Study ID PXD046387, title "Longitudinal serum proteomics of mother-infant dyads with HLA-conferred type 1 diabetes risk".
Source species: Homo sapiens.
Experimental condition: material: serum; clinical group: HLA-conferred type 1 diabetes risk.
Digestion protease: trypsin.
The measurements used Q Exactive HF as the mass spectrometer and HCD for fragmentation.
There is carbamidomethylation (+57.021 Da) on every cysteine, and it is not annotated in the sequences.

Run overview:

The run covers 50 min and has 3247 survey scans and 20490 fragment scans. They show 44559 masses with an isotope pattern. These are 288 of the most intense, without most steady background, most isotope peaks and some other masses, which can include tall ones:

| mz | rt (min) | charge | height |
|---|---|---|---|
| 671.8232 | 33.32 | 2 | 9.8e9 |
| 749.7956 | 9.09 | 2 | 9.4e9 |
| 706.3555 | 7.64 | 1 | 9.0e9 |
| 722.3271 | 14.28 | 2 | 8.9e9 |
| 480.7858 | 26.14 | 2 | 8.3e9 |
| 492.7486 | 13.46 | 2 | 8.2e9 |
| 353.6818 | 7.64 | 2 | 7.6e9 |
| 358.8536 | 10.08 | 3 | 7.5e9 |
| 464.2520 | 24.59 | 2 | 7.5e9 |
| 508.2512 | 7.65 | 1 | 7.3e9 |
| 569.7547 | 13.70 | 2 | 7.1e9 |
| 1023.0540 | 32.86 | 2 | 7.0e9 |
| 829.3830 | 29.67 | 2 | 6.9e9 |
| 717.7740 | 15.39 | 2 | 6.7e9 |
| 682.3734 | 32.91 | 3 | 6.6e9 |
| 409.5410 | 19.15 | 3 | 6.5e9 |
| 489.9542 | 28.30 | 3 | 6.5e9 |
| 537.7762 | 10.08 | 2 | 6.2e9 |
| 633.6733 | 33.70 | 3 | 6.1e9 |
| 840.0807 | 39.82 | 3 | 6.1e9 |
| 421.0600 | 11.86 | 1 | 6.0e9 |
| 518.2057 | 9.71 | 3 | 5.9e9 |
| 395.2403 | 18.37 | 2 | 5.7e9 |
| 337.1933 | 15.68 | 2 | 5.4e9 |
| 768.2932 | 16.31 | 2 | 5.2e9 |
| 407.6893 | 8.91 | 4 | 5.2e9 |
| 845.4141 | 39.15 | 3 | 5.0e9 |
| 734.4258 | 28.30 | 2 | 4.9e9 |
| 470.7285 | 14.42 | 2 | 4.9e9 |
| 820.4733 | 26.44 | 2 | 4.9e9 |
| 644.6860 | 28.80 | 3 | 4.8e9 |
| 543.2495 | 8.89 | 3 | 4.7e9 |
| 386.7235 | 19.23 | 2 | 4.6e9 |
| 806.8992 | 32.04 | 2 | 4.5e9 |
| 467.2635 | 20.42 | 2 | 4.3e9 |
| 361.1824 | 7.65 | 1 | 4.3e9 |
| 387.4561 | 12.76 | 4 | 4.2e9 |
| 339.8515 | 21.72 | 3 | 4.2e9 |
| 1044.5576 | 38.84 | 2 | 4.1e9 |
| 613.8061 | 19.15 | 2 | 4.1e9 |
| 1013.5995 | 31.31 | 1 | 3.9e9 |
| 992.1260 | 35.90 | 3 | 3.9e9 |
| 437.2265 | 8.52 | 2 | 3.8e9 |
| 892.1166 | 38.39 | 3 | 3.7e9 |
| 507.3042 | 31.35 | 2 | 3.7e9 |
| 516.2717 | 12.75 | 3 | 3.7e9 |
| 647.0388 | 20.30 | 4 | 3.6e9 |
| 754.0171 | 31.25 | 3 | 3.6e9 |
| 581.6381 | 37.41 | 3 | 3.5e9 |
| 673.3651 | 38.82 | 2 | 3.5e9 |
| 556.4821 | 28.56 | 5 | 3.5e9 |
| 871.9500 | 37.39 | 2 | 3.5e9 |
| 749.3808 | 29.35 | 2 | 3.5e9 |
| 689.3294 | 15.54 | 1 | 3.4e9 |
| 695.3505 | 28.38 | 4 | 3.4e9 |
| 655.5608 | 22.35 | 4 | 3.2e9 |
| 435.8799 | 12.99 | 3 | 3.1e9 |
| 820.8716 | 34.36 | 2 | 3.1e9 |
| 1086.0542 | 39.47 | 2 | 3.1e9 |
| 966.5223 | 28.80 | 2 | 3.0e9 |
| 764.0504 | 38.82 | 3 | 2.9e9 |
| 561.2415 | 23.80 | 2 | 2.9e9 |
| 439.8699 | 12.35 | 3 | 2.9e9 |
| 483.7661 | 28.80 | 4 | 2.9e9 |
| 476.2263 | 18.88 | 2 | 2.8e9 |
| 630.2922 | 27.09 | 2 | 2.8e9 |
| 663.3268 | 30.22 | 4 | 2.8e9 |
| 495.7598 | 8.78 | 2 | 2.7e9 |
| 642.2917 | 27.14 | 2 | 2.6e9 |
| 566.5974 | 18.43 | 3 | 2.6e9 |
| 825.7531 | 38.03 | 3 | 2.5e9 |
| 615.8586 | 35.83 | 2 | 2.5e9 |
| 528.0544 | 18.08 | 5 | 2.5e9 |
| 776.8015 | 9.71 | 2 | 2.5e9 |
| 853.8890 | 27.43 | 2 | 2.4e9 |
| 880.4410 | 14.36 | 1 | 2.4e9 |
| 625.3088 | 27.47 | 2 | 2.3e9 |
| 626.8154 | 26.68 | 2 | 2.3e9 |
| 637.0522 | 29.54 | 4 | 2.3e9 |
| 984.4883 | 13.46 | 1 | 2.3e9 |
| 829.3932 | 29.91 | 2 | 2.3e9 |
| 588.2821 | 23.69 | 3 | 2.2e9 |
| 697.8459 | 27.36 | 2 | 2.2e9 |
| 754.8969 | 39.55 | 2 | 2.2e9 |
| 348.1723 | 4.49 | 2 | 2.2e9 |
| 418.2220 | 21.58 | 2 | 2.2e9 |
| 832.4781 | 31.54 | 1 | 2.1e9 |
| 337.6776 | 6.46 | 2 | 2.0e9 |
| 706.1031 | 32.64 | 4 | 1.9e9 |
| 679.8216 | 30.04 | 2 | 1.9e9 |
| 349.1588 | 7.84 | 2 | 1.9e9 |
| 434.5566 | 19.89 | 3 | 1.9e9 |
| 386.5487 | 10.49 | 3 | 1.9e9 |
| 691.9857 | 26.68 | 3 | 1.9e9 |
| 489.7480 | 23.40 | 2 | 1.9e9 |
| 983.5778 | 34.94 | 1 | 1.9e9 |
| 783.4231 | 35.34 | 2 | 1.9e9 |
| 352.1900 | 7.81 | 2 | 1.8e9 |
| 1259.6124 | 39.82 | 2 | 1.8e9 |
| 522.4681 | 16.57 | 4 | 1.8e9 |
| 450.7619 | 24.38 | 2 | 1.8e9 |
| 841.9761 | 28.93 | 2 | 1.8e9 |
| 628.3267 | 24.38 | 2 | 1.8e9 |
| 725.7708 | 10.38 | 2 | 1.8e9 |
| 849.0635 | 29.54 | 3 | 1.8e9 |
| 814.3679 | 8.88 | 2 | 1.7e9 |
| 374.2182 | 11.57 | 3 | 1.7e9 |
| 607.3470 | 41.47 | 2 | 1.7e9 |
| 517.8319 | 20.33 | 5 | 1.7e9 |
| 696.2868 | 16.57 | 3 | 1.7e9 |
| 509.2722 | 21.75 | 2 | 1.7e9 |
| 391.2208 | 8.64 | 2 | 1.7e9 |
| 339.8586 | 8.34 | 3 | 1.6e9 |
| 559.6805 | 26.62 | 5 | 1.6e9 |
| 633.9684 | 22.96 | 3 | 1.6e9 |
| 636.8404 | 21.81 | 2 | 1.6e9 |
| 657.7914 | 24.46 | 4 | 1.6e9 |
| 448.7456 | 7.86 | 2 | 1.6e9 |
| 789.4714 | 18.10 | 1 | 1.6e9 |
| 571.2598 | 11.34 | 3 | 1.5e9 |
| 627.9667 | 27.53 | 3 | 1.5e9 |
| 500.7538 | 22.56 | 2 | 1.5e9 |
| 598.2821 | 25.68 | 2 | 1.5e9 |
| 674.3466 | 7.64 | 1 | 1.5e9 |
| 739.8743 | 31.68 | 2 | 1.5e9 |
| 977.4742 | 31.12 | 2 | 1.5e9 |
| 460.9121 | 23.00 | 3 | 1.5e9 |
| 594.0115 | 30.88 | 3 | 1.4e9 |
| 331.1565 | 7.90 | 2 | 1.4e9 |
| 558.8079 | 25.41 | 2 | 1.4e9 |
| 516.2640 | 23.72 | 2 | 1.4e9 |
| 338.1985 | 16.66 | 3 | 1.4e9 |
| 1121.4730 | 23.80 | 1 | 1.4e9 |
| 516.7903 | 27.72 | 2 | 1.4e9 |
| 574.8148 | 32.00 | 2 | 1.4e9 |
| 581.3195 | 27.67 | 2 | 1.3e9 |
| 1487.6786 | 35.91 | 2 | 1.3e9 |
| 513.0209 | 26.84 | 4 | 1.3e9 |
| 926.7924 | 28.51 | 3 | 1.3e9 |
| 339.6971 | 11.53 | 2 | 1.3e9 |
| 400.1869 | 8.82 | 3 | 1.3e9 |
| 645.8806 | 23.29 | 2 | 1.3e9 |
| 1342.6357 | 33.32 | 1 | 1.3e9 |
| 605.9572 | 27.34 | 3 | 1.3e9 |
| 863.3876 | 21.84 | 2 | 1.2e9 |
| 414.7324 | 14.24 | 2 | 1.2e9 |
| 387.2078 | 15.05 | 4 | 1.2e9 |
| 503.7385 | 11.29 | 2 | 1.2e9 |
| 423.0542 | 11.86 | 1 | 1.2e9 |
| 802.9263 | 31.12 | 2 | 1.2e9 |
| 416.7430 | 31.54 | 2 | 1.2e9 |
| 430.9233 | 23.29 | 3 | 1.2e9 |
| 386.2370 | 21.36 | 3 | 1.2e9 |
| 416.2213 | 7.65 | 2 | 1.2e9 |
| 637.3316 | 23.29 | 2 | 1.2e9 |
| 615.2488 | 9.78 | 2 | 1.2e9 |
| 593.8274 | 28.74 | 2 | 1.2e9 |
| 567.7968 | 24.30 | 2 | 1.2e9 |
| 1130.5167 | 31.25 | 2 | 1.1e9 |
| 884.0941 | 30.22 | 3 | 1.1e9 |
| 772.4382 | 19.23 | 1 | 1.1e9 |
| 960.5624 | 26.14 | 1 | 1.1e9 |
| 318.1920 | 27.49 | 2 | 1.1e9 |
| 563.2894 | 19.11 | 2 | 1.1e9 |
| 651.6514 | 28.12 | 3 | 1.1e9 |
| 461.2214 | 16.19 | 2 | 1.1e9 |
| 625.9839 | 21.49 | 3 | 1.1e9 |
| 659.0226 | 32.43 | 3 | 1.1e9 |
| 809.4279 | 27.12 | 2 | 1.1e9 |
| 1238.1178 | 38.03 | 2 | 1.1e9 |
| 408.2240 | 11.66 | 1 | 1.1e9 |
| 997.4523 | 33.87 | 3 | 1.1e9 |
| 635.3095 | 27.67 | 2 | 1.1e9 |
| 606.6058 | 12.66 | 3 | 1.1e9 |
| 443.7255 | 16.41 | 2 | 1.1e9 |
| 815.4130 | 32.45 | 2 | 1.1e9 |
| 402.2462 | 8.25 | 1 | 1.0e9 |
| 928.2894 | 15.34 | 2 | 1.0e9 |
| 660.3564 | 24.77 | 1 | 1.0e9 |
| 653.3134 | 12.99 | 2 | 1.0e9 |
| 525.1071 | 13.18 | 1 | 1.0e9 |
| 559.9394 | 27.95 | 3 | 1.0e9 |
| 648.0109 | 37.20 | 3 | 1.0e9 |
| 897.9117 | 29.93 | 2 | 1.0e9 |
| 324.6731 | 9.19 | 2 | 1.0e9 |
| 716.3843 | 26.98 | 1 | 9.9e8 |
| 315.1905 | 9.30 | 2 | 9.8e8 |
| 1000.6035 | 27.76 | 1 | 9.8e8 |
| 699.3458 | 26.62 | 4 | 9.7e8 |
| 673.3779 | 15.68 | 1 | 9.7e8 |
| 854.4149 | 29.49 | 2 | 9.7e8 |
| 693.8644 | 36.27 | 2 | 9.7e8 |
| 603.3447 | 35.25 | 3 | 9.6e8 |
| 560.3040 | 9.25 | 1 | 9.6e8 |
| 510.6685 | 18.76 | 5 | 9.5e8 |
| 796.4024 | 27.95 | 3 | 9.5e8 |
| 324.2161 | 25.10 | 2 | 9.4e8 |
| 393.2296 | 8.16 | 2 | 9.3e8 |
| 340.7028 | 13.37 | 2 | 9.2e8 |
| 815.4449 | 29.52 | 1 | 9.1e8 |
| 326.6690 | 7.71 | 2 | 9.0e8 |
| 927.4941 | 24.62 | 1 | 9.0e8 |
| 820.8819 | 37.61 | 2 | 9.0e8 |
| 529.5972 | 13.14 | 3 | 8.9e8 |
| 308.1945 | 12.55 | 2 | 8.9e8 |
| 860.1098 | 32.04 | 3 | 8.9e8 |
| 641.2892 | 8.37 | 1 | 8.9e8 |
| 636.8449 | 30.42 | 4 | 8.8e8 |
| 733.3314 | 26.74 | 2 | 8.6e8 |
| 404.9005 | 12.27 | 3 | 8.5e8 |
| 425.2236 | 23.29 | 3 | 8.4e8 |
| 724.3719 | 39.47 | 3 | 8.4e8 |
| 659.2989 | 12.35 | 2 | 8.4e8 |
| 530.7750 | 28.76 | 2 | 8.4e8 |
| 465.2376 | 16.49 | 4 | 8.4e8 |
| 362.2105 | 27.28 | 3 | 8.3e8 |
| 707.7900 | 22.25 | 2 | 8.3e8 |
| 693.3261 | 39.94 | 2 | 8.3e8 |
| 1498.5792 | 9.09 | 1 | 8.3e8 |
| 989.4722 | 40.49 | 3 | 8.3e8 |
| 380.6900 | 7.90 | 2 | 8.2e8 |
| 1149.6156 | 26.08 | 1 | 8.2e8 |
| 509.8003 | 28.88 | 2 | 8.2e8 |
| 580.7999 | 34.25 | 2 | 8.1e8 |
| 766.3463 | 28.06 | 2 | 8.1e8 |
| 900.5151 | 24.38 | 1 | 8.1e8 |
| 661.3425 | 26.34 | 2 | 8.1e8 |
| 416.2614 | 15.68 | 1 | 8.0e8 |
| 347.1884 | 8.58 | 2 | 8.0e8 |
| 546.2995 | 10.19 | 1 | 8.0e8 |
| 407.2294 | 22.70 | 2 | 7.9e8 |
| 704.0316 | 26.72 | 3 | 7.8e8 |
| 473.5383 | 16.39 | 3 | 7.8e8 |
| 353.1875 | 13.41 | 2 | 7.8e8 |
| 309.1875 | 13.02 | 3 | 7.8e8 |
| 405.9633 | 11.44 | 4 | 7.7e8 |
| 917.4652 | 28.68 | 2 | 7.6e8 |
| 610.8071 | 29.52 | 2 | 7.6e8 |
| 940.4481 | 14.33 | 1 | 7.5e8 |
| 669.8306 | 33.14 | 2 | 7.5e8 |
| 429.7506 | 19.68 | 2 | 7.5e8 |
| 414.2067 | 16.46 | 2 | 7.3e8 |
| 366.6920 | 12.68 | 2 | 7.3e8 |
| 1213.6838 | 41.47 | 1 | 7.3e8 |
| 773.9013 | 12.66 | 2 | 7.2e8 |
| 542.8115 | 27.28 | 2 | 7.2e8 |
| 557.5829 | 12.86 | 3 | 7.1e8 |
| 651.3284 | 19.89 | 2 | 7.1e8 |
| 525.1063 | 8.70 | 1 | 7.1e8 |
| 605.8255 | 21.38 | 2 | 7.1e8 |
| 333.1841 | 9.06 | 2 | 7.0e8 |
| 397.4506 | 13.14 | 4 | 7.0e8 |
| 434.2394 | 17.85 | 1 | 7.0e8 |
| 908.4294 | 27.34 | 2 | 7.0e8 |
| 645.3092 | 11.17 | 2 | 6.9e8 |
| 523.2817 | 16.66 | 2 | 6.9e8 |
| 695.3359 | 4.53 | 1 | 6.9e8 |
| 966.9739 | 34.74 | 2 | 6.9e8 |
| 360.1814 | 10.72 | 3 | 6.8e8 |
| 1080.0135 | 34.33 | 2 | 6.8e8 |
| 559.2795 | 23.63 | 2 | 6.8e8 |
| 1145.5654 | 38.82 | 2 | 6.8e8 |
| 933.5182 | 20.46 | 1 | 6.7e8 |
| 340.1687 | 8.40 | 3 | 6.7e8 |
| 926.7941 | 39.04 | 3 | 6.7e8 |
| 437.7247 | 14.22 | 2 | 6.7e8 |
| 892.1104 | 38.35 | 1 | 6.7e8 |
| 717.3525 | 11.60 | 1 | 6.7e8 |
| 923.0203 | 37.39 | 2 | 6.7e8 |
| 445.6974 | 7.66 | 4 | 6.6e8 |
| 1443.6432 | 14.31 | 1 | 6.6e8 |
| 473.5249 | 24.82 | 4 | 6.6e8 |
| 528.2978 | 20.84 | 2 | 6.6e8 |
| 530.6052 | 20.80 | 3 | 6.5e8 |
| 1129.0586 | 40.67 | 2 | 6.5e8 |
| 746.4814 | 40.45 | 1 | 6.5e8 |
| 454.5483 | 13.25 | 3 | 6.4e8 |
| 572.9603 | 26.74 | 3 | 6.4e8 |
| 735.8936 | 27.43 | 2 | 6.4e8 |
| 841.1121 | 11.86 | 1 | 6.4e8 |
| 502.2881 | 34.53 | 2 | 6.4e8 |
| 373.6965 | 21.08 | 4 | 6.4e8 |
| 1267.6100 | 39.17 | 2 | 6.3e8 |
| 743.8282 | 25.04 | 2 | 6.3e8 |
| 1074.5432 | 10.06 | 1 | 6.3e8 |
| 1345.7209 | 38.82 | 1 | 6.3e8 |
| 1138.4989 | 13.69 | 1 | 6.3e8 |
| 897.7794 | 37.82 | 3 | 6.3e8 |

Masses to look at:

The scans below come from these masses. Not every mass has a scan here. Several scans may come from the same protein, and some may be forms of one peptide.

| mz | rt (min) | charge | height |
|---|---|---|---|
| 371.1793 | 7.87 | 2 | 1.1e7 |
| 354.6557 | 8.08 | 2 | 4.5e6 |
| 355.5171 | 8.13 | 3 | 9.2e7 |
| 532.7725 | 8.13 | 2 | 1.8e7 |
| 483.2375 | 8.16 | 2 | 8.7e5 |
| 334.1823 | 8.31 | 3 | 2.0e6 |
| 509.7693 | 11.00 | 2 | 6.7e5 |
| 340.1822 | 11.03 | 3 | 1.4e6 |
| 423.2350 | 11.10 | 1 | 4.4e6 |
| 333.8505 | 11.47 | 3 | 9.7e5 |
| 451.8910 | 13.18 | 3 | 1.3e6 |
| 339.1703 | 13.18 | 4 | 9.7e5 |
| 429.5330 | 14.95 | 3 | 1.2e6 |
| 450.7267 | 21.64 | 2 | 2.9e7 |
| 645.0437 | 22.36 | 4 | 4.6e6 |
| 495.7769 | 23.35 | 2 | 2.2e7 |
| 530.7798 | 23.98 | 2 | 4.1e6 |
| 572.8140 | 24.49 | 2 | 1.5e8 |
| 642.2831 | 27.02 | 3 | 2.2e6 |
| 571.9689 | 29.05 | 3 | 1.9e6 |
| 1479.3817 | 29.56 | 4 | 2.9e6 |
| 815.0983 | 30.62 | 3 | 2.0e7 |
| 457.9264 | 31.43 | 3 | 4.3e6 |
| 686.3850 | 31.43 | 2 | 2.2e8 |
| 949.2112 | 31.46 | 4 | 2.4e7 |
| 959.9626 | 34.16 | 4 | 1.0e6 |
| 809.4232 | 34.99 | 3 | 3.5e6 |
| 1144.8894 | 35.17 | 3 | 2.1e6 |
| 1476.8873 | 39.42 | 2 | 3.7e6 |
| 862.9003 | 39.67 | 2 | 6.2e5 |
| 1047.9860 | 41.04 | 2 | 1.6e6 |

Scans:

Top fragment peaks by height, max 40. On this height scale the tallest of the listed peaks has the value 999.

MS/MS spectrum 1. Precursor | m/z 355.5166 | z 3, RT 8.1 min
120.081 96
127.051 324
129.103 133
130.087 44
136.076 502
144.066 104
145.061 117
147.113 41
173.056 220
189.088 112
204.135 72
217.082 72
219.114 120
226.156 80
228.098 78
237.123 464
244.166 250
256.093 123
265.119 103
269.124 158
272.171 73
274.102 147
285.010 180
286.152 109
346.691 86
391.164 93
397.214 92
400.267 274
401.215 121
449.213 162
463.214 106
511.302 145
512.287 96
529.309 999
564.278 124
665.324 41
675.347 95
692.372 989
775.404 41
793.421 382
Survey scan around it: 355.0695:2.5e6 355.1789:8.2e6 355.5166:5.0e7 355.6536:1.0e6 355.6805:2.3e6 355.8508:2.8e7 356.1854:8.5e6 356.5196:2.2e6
Candidate: VGDTYERPK
Reliability: confident, 99%
Could also be: none
Protein: Fibronectin (FN1, P02751)
Fragment matches:
a(2)	129.103
y(1)-NH3	130.087
imm. Y	136.076
int(GD-CO)	145.061
y(1)	147.113
int(GD)	173.056
int(DT-CO)	189.088
int(DT)	217.082
y(2)-H2O	226.156
int(TY-CO)	237.123
y(2)	244.166
int(GDT-H2O)	256.093
int(TY)	265.119
int(GDT)	274.102
int(ER)	286.152
y(5)(2+)	346.691
y(6)(2+)	397.214
y(3)	400.267
int(YER)	449.213
y(4)-H2O	511.302
y(4)-NH3	512.287
y(4)	529.309
y(5)-NH3	675.347
y(5)	692.372
y(6)-H2O	775.404
y(6)	793.421

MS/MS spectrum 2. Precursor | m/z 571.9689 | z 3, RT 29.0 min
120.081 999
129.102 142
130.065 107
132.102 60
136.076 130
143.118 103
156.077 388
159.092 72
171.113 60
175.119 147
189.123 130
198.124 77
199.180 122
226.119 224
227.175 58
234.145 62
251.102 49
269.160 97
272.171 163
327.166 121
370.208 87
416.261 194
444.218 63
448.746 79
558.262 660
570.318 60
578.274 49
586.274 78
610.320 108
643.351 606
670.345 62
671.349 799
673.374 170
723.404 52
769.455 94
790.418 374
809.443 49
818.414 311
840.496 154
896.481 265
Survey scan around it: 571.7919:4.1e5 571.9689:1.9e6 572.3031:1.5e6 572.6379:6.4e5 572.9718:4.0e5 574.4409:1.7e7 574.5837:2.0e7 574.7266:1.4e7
Candidate: RDTANLFPQTSLTLH
Reliability: confident, 99%
Could also be: none
Protein: Ceruloplasmin (CP, P00450)
Fragment matches:
imm. F	120.081
y(1)	156.077
int(PQ-CO)	198.124
int(PQ)	226.119
y(2)	269.160
int(PQT)	327.166
y(3)	370.208
b(4)	444.218
y(8)(2+)	448.746
b(5)	558.262
y(5)	570.318
a(6)	643.351
b(6)	671.349
a(7)	790.418
b(7)	818.414
y(8)	896.481

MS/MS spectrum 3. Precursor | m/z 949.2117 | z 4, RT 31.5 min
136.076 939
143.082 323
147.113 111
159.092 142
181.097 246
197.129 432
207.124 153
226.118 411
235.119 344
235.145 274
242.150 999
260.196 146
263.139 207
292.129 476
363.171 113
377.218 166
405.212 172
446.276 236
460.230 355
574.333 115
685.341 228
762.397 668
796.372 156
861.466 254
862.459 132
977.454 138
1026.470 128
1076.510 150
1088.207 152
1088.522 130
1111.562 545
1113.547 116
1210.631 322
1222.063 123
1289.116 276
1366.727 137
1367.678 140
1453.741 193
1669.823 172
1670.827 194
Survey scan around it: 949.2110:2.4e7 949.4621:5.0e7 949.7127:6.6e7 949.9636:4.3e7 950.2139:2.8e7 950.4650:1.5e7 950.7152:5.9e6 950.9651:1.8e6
Candidate: AAVYQPQPHPQPPPYGHCVTDSGVVYSVGMQWLK
Reliability: probable, 90%
Could also be: none
Protein: Fibronectin (FN1, P02751)
Fragment matches:
imm. Y	136.076
b(2)	143.082
y(1)	147.113
imm. W	159.092
int(PH-CO)	207.124
int(QP)	226.118
int(PH)	235.119
int(VY-CO)	235.145
b(3)	242.150
y(2)	260.196
int(VY)	263.139
int(YQ)	292.129
a(4)	377.218
b(4)	405.212
y(3)	446.276
int(PQPH)	460.230
y(4)	574.333
int(PQPHPQ)	685.341
y(6)	762.397
y(7)	861.466
y(9)	1111.562
y(10)	1210.631
y(23)(2+)	1289.116
y(12)	1366.727
y(13)	1453.741
y(15)	1669.823
y(15)+i	1670.827

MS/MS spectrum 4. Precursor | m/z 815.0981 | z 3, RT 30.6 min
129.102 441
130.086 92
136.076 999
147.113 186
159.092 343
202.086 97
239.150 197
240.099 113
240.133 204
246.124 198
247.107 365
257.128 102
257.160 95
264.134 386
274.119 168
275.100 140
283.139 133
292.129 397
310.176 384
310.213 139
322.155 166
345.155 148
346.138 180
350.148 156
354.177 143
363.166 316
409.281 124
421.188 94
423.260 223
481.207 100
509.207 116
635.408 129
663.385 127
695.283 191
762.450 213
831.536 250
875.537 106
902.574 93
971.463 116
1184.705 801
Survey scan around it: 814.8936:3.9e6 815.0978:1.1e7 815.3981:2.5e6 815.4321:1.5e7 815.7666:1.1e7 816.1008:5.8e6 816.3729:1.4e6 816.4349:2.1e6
Candidate: QYAYWYQQKPGQAPVLVIYK
Reliability: probable, 90%
Could also be: none
Protein: Immunoglobulin lambda variable 3-25 (IGLV3-25, P01717)
Fragment matches:
y(1)-H2O	129.102
y(1)-NH3	130.086
imm. Y	136.076
y(1)	147.113
imm. W	159.092
int(QK)	257.160
a(2)	264.134
b(2)-H2O	274.119
b(2)-NH3	275.100
int(PGQ)	283.139
b(2)	292.129
y(2)	310.176
int(PVL)	310.213
int(YW-CO)	322.155
b(3)-H2O	345.155
b(3)-NH3	346.138
int(YW)	350.148
int(PGQA)	354.177
b(3)	363.166
int(PVLV)	409.281
int(AYW)	421.188
y(3)	423.260
b(4)-NH3	509.207
y(5)	635.408
b(5)-NH3	695.283
y(7)	831.536
y(8)	902.574
y(11)	1184.705

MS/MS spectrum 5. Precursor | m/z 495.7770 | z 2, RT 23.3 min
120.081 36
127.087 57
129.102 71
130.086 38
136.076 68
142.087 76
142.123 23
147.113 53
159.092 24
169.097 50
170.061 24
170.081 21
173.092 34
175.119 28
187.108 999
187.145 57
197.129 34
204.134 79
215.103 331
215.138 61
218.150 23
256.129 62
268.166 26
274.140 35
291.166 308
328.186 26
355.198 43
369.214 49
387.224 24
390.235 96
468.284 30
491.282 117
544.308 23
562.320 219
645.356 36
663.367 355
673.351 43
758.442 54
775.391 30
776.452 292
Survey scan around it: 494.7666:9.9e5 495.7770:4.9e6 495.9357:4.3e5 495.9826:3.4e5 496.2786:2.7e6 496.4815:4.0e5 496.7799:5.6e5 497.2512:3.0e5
Candidate: DVLTATVSGK
Reliability: confident, 99%
Could also be: none
Protein: Inter-alpha-trypsin inhibitor heavy chain H4 (ITIH4, Q14624)
Fragment matches:
y(1)-H2O	129.102
y(1)-NH3	130.086
y(1)	147.113
int(TA)	173.092
a(2)	187.108
int(LT-CO)	187.145
int(LT-H2O)	197.129
y(2)	204.134
b(2)	215.103
int(LT)	215.138
y(3)-NH3	274.140
y(3)	291.166
b(3)	328.186
int(LTAT)	387.224
y(4)	390.235
y(5)	491.282
y(6)-H2O	544.308
y(6)	562.320
y(7)-H2O	645.356
y(7)	663.367
y(8)-H2O	758.442
y(8)	776.452

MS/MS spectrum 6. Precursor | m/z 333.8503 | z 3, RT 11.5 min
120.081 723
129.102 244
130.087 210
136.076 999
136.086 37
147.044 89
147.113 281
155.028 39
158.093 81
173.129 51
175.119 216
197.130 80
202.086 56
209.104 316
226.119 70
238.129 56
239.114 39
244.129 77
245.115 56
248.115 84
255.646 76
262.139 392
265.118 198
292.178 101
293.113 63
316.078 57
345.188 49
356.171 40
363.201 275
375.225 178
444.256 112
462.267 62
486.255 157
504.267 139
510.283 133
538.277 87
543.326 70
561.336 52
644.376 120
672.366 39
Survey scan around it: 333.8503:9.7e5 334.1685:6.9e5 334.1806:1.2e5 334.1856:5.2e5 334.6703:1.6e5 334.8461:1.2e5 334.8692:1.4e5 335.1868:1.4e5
Candidate: FAHT(-18.01)VVTSR
Reliability: probable, 85%
Could also be: none
Protein: Inter-alpha-trypsin inhibitor heavy chain H4 (ITIH4, Q14624)
Fragment matches:
imm. F	120.081
y(1)-NH3	158.093
y(1)	175.119
y(3)-H2O	345.188
b(3)	356.171
y(3)	363.201
y(4)-H2O	444.256
y(4)	462.267
a(5)	510.283
b(5)	538.277
y(5)-H2O	543.326
y(5)	561.336
y(6)	644.376

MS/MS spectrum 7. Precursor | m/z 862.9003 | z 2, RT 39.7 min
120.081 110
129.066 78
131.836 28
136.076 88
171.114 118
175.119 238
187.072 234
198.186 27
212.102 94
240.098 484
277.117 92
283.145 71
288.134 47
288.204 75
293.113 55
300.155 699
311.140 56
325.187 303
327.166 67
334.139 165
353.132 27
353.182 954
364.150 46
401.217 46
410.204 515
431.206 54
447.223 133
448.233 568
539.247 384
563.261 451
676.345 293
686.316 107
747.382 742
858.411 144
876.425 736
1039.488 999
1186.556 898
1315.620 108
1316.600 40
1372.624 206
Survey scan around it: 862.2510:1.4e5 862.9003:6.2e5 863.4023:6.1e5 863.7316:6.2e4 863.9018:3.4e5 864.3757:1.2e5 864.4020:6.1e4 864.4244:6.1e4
Candidate: (-18.01)-EQLGEFYEALDCLR
Reliability: likely, 75%
Could also be: none
Protein: Alpha-1-acid glycoprotein 1 (ORM1, P02763), if the peptide is right
Fragment matches:
imm. F	120.081
imm. Y	136.076
int(LG)	171.114
y(1)	175.119
int(GE)	187.072
a(2)	212.102
b(2)	240.098
int(EF)	277.117
int(FY-CO)	283.145
y(2)	288.204
int(YE)	293.113
int(LGE)	300.155
int(FY)	311.140
a(3)	325.187
int(GEF)	334.139
b(3)	353.182
int(YEA)	364.150
b(4)	410.204
y(3)-NH3	431.206
int(LGEF)	447.223
y(3)	448.233
b(5)	539.247
y(4)	563.261
y(5)	676.345
b(6)	686.316
y(6)	747.382
y(7)-H2O	858.411
y(7)	876.425
y(8)	1039.488
y(9)	1186.556
y(11)	1372.624

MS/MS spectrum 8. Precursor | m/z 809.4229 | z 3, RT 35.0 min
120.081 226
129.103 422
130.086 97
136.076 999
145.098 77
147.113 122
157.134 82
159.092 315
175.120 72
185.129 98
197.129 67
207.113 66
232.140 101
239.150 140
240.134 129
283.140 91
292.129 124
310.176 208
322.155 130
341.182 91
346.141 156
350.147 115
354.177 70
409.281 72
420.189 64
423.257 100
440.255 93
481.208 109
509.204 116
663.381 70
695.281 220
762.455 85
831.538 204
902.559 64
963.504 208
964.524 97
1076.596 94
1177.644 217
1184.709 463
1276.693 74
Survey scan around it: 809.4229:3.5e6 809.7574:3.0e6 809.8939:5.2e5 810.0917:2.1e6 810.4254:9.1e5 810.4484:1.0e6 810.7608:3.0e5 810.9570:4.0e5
Against scan 4, the neutral mass is about 17.03 Da lighter. The peaks in common include that scan's y(1), y(2), y(3), y(7), y(8) and y(11). Shifted by that mass: that scan's b(3) to 346.141.
Candidate: (-17.03)-QYAYWYQQKPGQAPVLVIYK
Reliability: confident, 99%
Could also be: none
Protein: Immunoglobulin lambda variable 3-25 (IGLV3-25, P01717)
Fragment matches:
y(1)-H2O	129.103
y(1)-NH3	130.086
imm. Y	136.076
y(1)	147.113
imm. W	159.092
int(PV)	197.129
int(PGQ)	283.140
int(YQ)	292.129
y(2)	310.176
int(YW-CO)	322.155
b(3)	346.141
int(YW)	350.147
int(PGQA)	354.177
int(PVLV)	409.281
int(YQQ)	420.189
y(3)	423.257
a(4)	481.208
b(4)	509.204
b(5)	695.281
y(7)	831.538
y(8)	902.559
y(18)(2+)	1076.596
y(11)	1184.709

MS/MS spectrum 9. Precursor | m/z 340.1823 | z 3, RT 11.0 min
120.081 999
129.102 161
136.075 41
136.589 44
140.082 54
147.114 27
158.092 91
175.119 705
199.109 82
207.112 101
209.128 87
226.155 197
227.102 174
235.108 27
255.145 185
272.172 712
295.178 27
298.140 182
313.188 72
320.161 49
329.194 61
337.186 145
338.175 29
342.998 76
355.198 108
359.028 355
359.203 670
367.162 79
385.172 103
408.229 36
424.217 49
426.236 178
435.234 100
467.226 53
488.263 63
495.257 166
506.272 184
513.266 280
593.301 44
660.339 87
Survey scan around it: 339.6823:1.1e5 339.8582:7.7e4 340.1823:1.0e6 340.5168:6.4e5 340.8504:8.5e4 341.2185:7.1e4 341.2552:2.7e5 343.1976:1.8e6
Candidate: KPEASFSPR
Reliability: confident, 99%
Could also be: none
Protein: Inter-alpha-trypsin inhibitor heavy chain H4 (ITIH4, Q14624)
Fragment matches:
imm. F	120.081
y(2)(2+)	136.589
y(1)-NH3	158.092
y(1)	175.119
int(PE-CO)	199.109
int(SF-CO)	207.112
b(2)-NH3	209.128
b(2)	226.155
int(PE)	227.102
int(SF)	235.108
y(2)-NH3	255.145
y(2)	272.172
int(PEA)	298.140
b(3)-H2O	337.186
b(3)-NH3	338.175
b(3)	355.198
y(3)	359.203
int(PEAS)	385.172
b(4)-H2O	408.229
b(4)	426.236
y(4)-H2O	488.263
b(5)-H2O	495.257
y(4)	506.272
b(5)	513.266
y(5)	593.301
b(6)	660.339

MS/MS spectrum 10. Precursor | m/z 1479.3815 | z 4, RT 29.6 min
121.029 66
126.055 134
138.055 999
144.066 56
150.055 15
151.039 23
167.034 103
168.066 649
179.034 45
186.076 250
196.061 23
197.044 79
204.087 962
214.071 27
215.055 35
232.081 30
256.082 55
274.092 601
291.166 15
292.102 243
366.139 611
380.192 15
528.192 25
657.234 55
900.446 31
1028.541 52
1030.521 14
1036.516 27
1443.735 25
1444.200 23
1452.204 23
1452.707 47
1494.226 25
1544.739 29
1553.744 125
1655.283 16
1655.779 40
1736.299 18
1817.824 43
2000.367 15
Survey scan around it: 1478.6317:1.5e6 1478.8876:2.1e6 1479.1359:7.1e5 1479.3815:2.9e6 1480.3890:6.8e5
Candidate: no confident match

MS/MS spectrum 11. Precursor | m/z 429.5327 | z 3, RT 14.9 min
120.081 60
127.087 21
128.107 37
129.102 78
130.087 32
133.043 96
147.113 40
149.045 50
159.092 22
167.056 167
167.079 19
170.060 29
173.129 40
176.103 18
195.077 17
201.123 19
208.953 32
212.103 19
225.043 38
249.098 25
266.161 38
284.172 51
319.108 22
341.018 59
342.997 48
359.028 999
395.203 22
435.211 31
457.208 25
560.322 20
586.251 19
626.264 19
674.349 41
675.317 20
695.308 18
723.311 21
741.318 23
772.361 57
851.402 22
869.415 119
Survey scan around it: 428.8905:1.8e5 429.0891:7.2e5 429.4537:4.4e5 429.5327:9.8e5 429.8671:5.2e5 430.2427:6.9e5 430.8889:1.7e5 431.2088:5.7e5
Candidate: VTGCPPFDEHK
Reliability: confident, 99%
Could also be: none
Protein: von Willebrand factor (VWF, P04275)
Fragment matches:
imm. F	120.081
y(1)-H2O	129.102
y(1)-NH3	130.087
imm. C(cam)	133.043
y(1)	147.113
a(2)	173.129
b(2)	201.123
y(2)-H2O	266.161
y(2)	284.172
int(TGC)	319.108
y(3)-H2O	395.203
y(7)(2+)	435.211
int(PPFD)	457.208
int(PPFDE)	586.251
int(PPFDEH)	723.311
y(6)	772.361
y(7)-H2O	851.402
y(7)	869.415

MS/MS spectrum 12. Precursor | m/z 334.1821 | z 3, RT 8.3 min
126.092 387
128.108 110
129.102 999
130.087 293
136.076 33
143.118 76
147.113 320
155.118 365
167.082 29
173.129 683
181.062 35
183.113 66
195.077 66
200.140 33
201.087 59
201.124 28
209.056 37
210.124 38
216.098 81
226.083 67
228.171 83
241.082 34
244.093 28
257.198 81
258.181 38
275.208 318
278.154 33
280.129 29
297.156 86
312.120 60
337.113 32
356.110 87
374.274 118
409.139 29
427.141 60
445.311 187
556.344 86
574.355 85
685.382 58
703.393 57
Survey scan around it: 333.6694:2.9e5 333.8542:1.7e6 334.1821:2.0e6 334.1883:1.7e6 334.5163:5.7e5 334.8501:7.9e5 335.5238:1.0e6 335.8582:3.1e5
Candidate: unknown

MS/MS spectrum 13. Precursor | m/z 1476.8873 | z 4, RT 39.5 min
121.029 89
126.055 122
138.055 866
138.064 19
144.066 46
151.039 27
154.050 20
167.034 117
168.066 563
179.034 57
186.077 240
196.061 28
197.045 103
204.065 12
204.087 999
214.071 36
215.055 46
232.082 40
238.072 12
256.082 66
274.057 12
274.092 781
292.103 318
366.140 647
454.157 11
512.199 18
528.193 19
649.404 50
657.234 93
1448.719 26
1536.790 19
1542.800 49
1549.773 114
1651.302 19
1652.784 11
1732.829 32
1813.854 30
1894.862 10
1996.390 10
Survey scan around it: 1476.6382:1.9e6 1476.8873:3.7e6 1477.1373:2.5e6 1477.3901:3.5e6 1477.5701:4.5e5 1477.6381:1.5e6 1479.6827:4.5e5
Candidate: unknown

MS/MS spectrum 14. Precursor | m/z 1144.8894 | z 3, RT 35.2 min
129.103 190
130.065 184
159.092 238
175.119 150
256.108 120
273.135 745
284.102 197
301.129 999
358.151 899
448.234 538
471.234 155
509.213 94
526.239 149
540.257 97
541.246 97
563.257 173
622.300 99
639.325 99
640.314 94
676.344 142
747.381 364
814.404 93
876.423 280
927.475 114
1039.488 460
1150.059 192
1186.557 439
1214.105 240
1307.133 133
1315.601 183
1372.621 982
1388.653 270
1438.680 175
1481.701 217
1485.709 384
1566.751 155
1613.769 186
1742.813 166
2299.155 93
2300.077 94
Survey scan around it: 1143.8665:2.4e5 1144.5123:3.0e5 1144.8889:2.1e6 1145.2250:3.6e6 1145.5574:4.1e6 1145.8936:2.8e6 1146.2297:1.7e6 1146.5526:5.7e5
Candidate: NWGLSVYADKPETTKEQLGEFYEALDCLR
Reliability: confident, 99%
Could also be: none
Protein: Alpha-1-acid glycoprotein 1 (ORM1, P02763)
Fragment matches:
imm. W	159.092
y(1)	175.119
a(2)	273.135
b(2)-NH3	284.102
b(2)	301.129
b(3)	358.151
y(3)	448.234
b(4)	471.234
b(5)-H2O	540.257
b(5)-NH3	541.246
y(4)	563.257
b(6)-H2O	639.325
b(6)-NH3	640.314
y(5)	676.344
y(6)	747.381
y(7)	876.423
y(8)	1039.488
y(19)(2+)	1150.059
y(9)	1186.557
y(20)(2+)	1214.105
y(22)(2+)	1307.133
y(10)	1315.601
y(11)	1372.621
y(23)(2+)	1388.653
y(25)(2+)	1481.701
y(12)	1485.709
y(27)(2+)	1566.751
y(13)	1613.769
y(14)	1742.813

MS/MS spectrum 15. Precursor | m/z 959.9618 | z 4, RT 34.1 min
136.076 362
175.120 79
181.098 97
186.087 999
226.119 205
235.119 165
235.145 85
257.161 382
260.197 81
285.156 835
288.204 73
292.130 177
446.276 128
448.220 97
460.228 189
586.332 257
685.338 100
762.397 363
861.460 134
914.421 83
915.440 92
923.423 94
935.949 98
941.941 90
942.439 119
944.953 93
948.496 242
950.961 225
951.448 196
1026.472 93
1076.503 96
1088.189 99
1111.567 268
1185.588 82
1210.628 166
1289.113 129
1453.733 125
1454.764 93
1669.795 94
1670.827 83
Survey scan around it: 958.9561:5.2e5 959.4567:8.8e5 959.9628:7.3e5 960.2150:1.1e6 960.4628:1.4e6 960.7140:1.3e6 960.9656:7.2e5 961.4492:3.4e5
Candidate: (+43.01)-AAVYQPQPHPQPPPYGHCVTDSGVVYSVGMQWLK
Reliability: possible, 40%
Could also be: none
Protein: Fibronectin (FN1, P02751), if the peptide is right
Fragment matches:
imm. Y	136.076
b(2)	186.087
int(QP)	226.119
int(PH)	235.119
a(3)	257.161
y(2)	260.197
b(3)	285.156
int(YQ)	292.130
y(3)	446.276
b(4)	448.220
int(PQPH)	460.228
int(PQPHPQ)	685.338
y(6)	762.397
y(7)	861.460
y(8)	948.496
y(9)	1111.567
y(10)	1210.628
y(23)(2+)	1289.113

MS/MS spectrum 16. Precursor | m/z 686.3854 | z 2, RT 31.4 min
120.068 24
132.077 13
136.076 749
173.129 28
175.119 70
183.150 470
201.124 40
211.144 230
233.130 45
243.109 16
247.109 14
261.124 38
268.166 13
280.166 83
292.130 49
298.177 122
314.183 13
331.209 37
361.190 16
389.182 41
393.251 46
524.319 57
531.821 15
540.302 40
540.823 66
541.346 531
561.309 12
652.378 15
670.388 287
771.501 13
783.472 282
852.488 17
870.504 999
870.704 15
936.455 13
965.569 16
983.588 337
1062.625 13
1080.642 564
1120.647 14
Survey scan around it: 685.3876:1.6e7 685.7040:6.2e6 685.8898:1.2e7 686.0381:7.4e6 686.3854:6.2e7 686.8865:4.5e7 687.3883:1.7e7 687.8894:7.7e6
Candidate: GAYPLSIEPIGVR
Reliability: confident, 99%
Could also be: none
Protein: Ceruloplasmin (CP, P00450)
Fragment matches:
imm. Y	136.076
int(LS-CO)	173.129
y(1)	175.119
int(PL-CO)	183.150
int(LS)	201.124
int(PL)	211.144
int(YP-CO)	233.130
int(YP)	261.124
int(PIG)	268.166
int(PLS-H2O)	280.166
b(3)	292.130
int(PLS)	298.177
y(3)-NH3	314.183
y(3)	331.209
a(4)	361.190
b(4)	389.182
y(5)-NH3	524.319
y(10)-H2O(2+)	531.821
int(PLSIE)	540.302
y(10)(2+)	540.823
y(5)	541.346
y(6)-H2O	652.378
y(6)	670.388
y(7)	783.472
y(8)-H2O	852.488
y(8)	870.504
y(9)-H2O	965.569
y(9)	983.588
y(10)-H2O	1062.625
y(10)	1080.642

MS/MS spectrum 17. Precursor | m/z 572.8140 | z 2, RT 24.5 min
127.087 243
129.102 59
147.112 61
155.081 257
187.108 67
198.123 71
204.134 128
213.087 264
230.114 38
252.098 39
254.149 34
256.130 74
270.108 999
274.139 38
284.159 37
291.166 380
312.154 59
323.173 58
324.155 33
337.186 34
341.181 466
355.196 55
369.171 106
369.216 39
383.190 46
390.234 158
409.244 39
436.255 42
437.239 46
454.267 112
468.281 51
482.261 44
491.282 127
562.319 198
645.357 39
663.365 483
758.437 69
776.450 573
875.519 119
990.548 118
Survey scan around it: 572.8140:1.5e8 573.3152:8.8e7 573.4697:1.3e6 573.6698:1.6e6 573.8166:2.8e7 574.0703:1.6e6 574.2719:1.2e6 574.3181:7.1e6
Against scan 5, this peptide measures about 154.07 Da heavier. Shared peaks include that scan's y(1), y(2), y(3), y(4), y(5), y(6), y(7) and y(8). Shifted by that mass: scan 5's b(3) to 482.261 (b(5) here).
Candidate: GPDVLTATVSGK
Reliability: confident, 99%
Could also be: none
Protein: Inter-alpha-trypsin inhibitor heavy chain H4 (ITIH4, Q14624)
Fragment matches:
a(2)	127.087
y(1)-H2O	129.102
y(1)	147.112
b(2)	155.081
y(2)-NH3	187.108
y(2)	204.134
int(PD)	213.087
b(3)-H2O	252.098
b(3)	270.108
y(3)-NH3	274.139
y(3)	291.166
int(PDV)	312.154
y(4)	390.234
a(5)	454.267
b(5)	482.261
y(5)	491.282
y(6)	562.319
y(7)-H2O	645.357
y(7)	663.365
y(8)-H2O	758.437
y(8)	776.450
y(9)	875.519
y(10)	990.548

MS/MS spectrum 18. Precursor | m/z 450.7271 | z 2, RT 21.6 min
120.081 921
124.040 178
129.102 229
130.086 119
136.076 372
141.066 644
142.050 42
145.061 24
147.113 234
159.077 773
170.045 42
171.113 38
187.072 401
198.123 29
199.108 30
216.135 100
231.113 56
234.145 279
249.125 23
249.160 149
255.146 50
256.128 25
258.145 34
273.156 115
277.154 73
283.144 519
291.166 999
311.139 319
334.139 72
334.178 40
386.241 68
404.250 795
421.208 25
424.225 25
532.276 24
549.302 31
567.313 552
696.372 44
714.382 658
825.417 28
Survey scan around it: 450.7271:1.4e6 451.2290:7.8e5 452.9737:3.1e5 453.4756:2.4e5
Candidate: GEFYIGSK
Reliability: confident, 99%
Could also be: none
Protein: Ceruloplasmin (CP, P00450)
Fragment matches:
imm. F	120.081
y(1)-H2O	129.102
y(1)-NH3	130.086
imm. Y	136.076
int(GS)	145.061
y(1)	147.113
a(2)	159.077
int(IG)	171.113
b(2)	187.072
y(2)-H2O	216.135
y(2)	234.145
int(YI-CO)	249.160
int(IGS)	258.145
y(3)-H2O	273.156
int(YI)	277.154
int(FY-CO)	283.144
y(3)	291.166
int(FY)	311.139
b(3)	334.139
int(YIG)	334.178
y(4)-H2O	386.241
y(4)	404.250
int(YIGS)	421.208
int(FYI)	424.225
y(5)-H2O	549.302
y(5)	567.313
y(6)-H2O	696.372
y(6)	714.382
y(7)-H2O	825.417

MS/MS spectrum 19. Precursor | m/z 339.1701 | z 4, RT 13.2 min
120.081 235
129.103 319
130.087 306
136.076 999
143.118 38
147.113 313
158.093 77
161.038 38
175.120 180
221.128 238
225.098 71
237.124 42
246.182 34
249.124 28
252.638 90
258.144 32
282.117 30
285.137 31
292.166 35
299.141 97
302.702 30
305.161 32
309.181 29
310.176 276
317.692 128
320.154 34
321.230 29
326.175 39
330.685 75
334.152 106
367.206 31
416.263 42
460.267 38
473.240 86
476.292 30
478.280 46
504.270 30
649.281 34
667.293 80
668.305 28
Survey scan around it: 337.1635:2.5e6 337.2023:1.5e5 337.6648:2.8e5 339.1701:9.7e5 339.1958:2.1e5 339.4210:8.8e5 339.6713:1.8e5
Candidate: TFHSHGITYYK
Reliability: confident, 99%
Could also be: none
Protein: Ceruloplasmin (CP, P00450)
Fragment matches:
imm. F	120.081
y(1)-H2O	129.103
y(1)-NH3	130.087
imm. Y	136.076
y(1)	147.113
a(2)	221.128
int(HS)	225.098
y(3)(2+)	237.124
b(2)	249.124
int(FH)	285.137
y(2)-H2O	292.166
y(2)	310.176
b(6)(2+)	334.152
y(3)	473.240
b(6)-H2O	649.281
b(6)	667.293

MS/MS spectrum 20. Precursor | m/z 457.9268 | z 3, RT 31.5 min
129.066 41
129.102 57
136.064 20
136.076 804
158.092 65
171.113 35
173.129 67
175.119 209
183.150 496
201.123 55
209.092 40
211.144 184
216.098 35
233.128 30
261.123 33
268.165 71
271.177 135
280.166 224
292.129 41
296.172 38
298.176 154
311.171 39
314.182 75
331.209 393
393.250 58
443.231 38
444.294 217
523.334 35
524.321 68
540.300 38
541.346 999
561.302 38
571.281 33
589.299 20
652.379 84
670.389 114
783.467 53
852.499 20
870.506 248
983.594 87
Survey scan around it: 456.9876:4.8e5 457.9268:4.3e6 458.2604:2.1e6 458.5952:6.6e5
Same neutral mass as scan 16, in a different charge state and at about the same time. Shared peaks include scan 16's b(3), y(1), y(3), y(5), y(6), y(7), y(8) and y(9).
Candidate: GAYPLSIEPIGVR
Reliability: confident, 99%
Could also be: none
Protein: Ceruloplasmin (CP, P00450)
Fragment matches:
b(2)	129.066
imm. Y	136.076
y(1)-NH3	158.092
int(IG)	171.113
int(LS-CO)	173.129
y(1)	175.119
int(PL-CO)	183.150
int(LS)	201.123
int(PL)	211.144
int(YP-CO)	233.128
int(YP)	261.123
int(PIG)	268.165
y(5)(2+)	271.177
int(PLS-H2O)	280.166
b(3)	292.129
int(PLS)	298.176
y(3)-NH3	314.182
y(3)	331.209
y(4)	444.294
y(5)-NH3	524.321
int(PLSIE)	540.300
y(5)	541.346
a(6)	561.302
b(6)	589.299
y(6)-H2O	652.379
y(6)	670.389
y(7)	783.467
y(8)-H2O	852.499
y(8)	870.506
y(9)	983.594

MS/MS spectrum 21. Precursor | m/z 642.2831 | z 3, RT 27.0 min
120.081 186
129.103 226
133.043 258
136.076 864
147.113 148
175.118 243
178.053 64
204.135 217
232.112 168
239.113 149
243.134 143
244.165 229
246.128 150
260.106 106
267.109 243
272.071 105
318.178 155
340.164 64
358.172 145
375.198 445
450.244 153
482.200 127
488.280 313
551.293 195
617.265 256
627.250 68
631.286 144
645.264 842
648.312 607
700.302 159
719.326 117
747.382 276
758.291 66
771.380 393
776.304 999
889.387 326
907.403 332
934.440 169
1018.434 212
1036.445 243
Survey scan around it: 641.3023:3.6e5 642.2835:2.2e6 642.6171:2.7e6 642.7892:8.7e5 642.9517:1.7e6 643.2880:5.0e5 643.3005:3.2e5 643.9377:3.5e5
Candidate: HETGGYMLECVCLGNGK
Reliability: confident, 99%
Could also be: none
Protein: Fibronectin (FN1, P02751)
Fragment matches:
y(1)-H2O	129.103
imm. C(cam)	133.043
imm. Y	136.076
y(1)	147.113
y(2)	204.135
int(CV-CO)	232.112
a(2)	239.113
int(LE)	243.134
int(CV)	260.106
b(2)	267.109
y(3)	318.178
a(3)	340.164
y(4)-NH3	358.172
y(4)	375.198
b(5)	482.200
y(5)	488.280
a(6)	617.265
b(6)-H2O	627.250
y(6)-NH3	631.286
b(6)	645.264
y(6)	648.312
y(7)	747.382
b(7)-H2O	758.291
b(7)	776.304
b(8)	889.387
y(8)	907.403
b(9)	1018.434
y(9)	1036.445

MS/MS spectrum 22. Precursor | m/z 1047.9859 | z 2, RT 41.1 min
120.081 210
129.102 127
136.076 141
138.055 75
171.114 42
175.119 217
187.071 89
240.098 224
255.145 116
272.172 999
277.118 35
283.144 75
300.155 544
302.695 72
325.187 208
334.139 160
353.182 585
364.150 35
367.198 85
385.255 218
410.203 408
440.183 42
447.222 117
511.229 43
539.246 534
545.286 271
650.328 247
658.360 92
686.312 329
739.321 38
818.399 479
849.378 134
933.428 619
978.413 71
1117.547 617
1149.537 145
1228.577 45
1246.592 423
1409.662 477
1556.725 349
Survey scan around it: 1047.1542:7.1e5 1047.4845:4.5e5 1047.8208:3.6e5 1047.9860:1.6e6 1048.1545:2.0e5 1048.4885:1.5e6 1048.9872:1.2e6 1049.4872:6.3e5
Candidate: (-18.01)-EQLGEFYEALDCLCIPR
Reliability: likely, 75%
Could also be: none
Protein: Alpha-1-acid glycoprotein 2 (ORM2, P19652), if the peptide is right
Fragment matches:
imm. F	120.081
imm. Y	136.076
int(LG)	171.114
y(1)	175.119
int(GE)	187.071
b(2)	240.098
y(2)-NH3	255.145
y(2)	272.172
int(EF)	277.118
int(LGE)	300.155
a(3)	325.187
int(GEF)	334.139
b(3)	353.182
int(YEA)	364.150
y(3)	385.255
b(4)	410.203
int(EFY)	440.183
int(LGEF)	447.222
b(5)	539.246
y(4)	545.286
b(6)	686.312
y(6)	818.399
b(7)	849.378
y(7)	933.428
b(8)	978.413
y(9)	1117.547
y(10)-H2O	1228.577
y(10)	1246.592
y(11)	1409.662
y(12)	1556.725

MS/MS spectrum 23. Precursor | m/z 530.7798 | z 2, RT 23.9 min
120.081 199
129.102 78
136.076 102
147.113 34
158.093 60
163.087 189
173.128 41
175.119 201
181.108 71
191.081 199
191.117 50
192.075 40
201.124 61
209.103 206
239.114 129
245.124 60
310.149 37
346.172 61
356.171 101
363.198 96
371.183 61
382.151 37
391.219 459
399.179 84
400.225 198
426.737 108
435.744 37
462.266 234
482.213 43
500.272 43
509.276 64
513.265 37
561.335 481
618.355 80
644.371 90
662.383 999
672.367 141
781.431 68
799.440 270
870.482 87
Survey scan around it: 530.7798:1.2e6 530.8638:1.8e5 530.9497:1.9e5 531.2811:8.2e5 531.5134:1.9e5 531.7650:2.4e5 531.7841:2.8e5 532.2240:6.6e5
Relative to scan 6, this peptide measures about 61.02 Da heavier. Shared peaks include scan 6's y(1), y(3), y(4) and y(5).
Candidate: (+43.01)-FAHTVVTSR
Reliability: probable, 90%
Could also be: none
Protein: Inter-alpha-trypsin inhibitor heavy chain H4 (ITIH4, Q14624)
Fragment matches:
imm. F	120.081
y(1)-NH3	158.093
a(1)	163.087
int(TV-CO)	173.128
y(1)	175.119
int(AH-CO)	181.108
b(1)	191.081
int(TV)	201.124
int(AH)	209.103
int(HT)	239.114
y(2)-NH3	245.124
int(AHT)	310.149
y(3)-NH3	346.172
y(3)	363.198
a(3)	371.183
y(7)-H2O(2+)	391.219
b(3)	399.179
y(7)(2+)	400.225
y(8)-H2O(2+)	426.737
y(8)(2+)	435.744
y(4)	462.266
b(4)-H2O	482.213
y(5)	561.335
y(6)-H2O	644.371
y(6)	662.383
y(7)-H2O	781.431
y(7)	799.440
y(8)	870.482

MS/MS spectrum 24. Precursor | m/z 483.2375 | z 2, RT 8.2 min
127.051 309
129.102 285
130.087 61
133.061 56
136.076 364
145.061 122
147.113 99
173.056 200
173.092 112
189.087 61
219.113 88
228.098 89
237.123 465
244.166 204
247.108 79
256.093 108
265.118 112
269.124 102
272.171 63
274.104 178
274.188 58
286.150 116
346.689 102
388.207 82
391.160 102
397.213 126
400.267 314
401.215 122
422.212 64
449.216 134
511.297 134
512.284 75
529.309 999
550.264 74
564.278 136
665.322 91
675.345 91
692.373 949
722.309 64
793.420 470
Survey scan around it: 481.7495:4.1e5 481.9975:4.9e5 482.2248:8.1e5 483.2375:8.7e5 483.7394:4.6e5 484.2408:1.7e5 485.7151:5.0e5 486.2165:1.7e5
Relative to scan 1, the neutral mass is about 99.07 Da lighter. Shared peaks include that scan's y(1), y(2), y(3), y(4), y(5), y(5)(2+), y(6) and y(6)(2+).
Candidate: GDTYERPK
Reliability: confident, 99%
Could also be: none
Protein: Fibronectin (FN1, P02751)
Fragment matches:
y(1)-H2O	129.102
y(1)-NH3	130.087
imm. Y	136.076
a(2)	145.061
y(1)	147.113
b(2)	173.056
int(TY-CO)	237.123
y(2)	244.166
int(TY-H2O)	247.108
b(3)-H2O	256.093
int(TY)	265.118
b(3)	274.104
int(ER)	286.150
y(5)(2+)	346.689
y(6)-H2O(2+)	388.207
y(6)(2+)	397.213
y(3)	400.267
int(YER)	449.216
y(4)-H2O	511.297
y(4)-NH3	512.284
y(4)	529.309
int(TYER)	550.264
y(5)-NH3	675.345
y(5)	692.373
b(6)	722.309
y(6)	793.420

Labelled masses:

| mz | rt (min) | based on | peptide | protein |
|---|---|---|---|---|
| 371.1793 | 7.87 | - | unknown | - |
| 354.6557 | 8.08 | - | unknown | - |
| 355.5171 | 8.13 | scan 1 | VGDTYERPK | FN1 |
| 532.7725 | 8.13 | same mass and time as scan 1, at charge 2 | VGDTYERPK | FN1 |
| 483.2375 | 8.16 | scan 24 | GDTYERPK | FN1 |
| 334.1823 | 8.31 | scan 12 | unknown | - |
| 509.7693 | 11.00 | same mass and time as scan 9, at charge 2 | KPEASFSPR | ITIH4 |
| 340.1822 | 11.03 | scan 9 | KPEASFSPR | ITIH4 |
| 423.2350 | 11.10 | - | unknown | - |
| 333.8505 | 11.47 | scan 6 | FAHT(-18.01)VVTSR | ITIH4 |
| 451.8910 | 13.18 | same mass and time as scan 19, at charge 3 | TFHSHGITYYK | CP |
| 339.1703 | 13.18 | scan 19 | TFHSHGITYYK | CP |
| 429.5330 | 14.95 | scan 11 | VTGCPPFDEHK | VWF |
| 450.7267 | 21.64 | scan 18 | GEFYIGSK | CP |
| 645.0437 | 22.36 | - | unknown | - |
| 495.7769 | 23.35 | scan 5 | DVLTATVSGK | ITIH4 |
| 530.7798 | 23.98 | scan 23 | (+43.01)-FAHTVVTSR | ITIH4 |
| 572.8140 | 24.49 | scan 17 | GPDVLTATVSGK | ITIH4 |
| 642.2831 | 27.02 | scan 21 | HETGGYMLECVCLGNGK | FN1 |
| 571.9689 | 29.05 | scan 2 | RDTANLFPQTSLTLH | CP |
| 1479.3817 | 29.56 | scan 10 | unknown | - |
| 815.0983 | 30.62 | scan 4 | QYAYWYQQKPGQAPVLVIYK | IGLV3-25 |
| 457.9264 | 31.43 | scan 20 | GAYPLSIEPIGVR | CP |
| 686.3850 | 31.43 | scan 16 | GAYPLSIEPIGVR | CP |
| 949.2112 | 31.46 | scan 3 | AAVYQPQPHPQPPPYGHCVTDSGVVYSVGMQWLK | FN1 |
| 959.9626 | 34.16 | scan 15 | (+43.01)-AAVYQPQPHPQPPPYGHCVTDSGVVYSVGMQWLK (only a guess) | FN1, if the peptide is right |
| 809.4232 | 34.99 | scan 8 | (-17.03)-QYAYWYQQKPGQAPVLVIYK | IGLV3-25 |
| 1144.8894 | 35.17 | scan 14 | NWGLSVYADKPETTKEQLGEFYEALDCLR | ORM1 |
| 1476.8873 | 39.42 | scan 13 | unknown | - |
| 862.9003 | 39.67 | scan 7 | (-18.01)-EQLGEFYEALDCLR (uncertain) | ORM1, if the peptide is right |
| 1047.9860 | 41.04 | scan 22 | (-18.01)-EQLGEFYEALDCLCIPR (uncertain) | ORM2, if the peptide is right |

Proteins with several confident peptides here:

- Scans 1, 3, 21 and 24: 4 peptides of Fibronectin (FN1, P02751). These scans cover residues 108-116, 158-174 and 291-324 of its 2477 residues. Scan 15 may belong here too.
- Scans 2, 16, 18, 19 and 20: 4 peptides of Ceruloplasmin (CP, P00450). These scans cover residues 118-128, 469-481, 672-686 and 771-778 of its 1065 residues.
- Scans 5, 6, 9, 17 and 23: 4 peptides of Inter-alpha-trypsin inhibitor heavy chain H4 (ITIH4, Q14624). These scans cover residues 48-56, 501-512 and 636-644 of its 930 residues.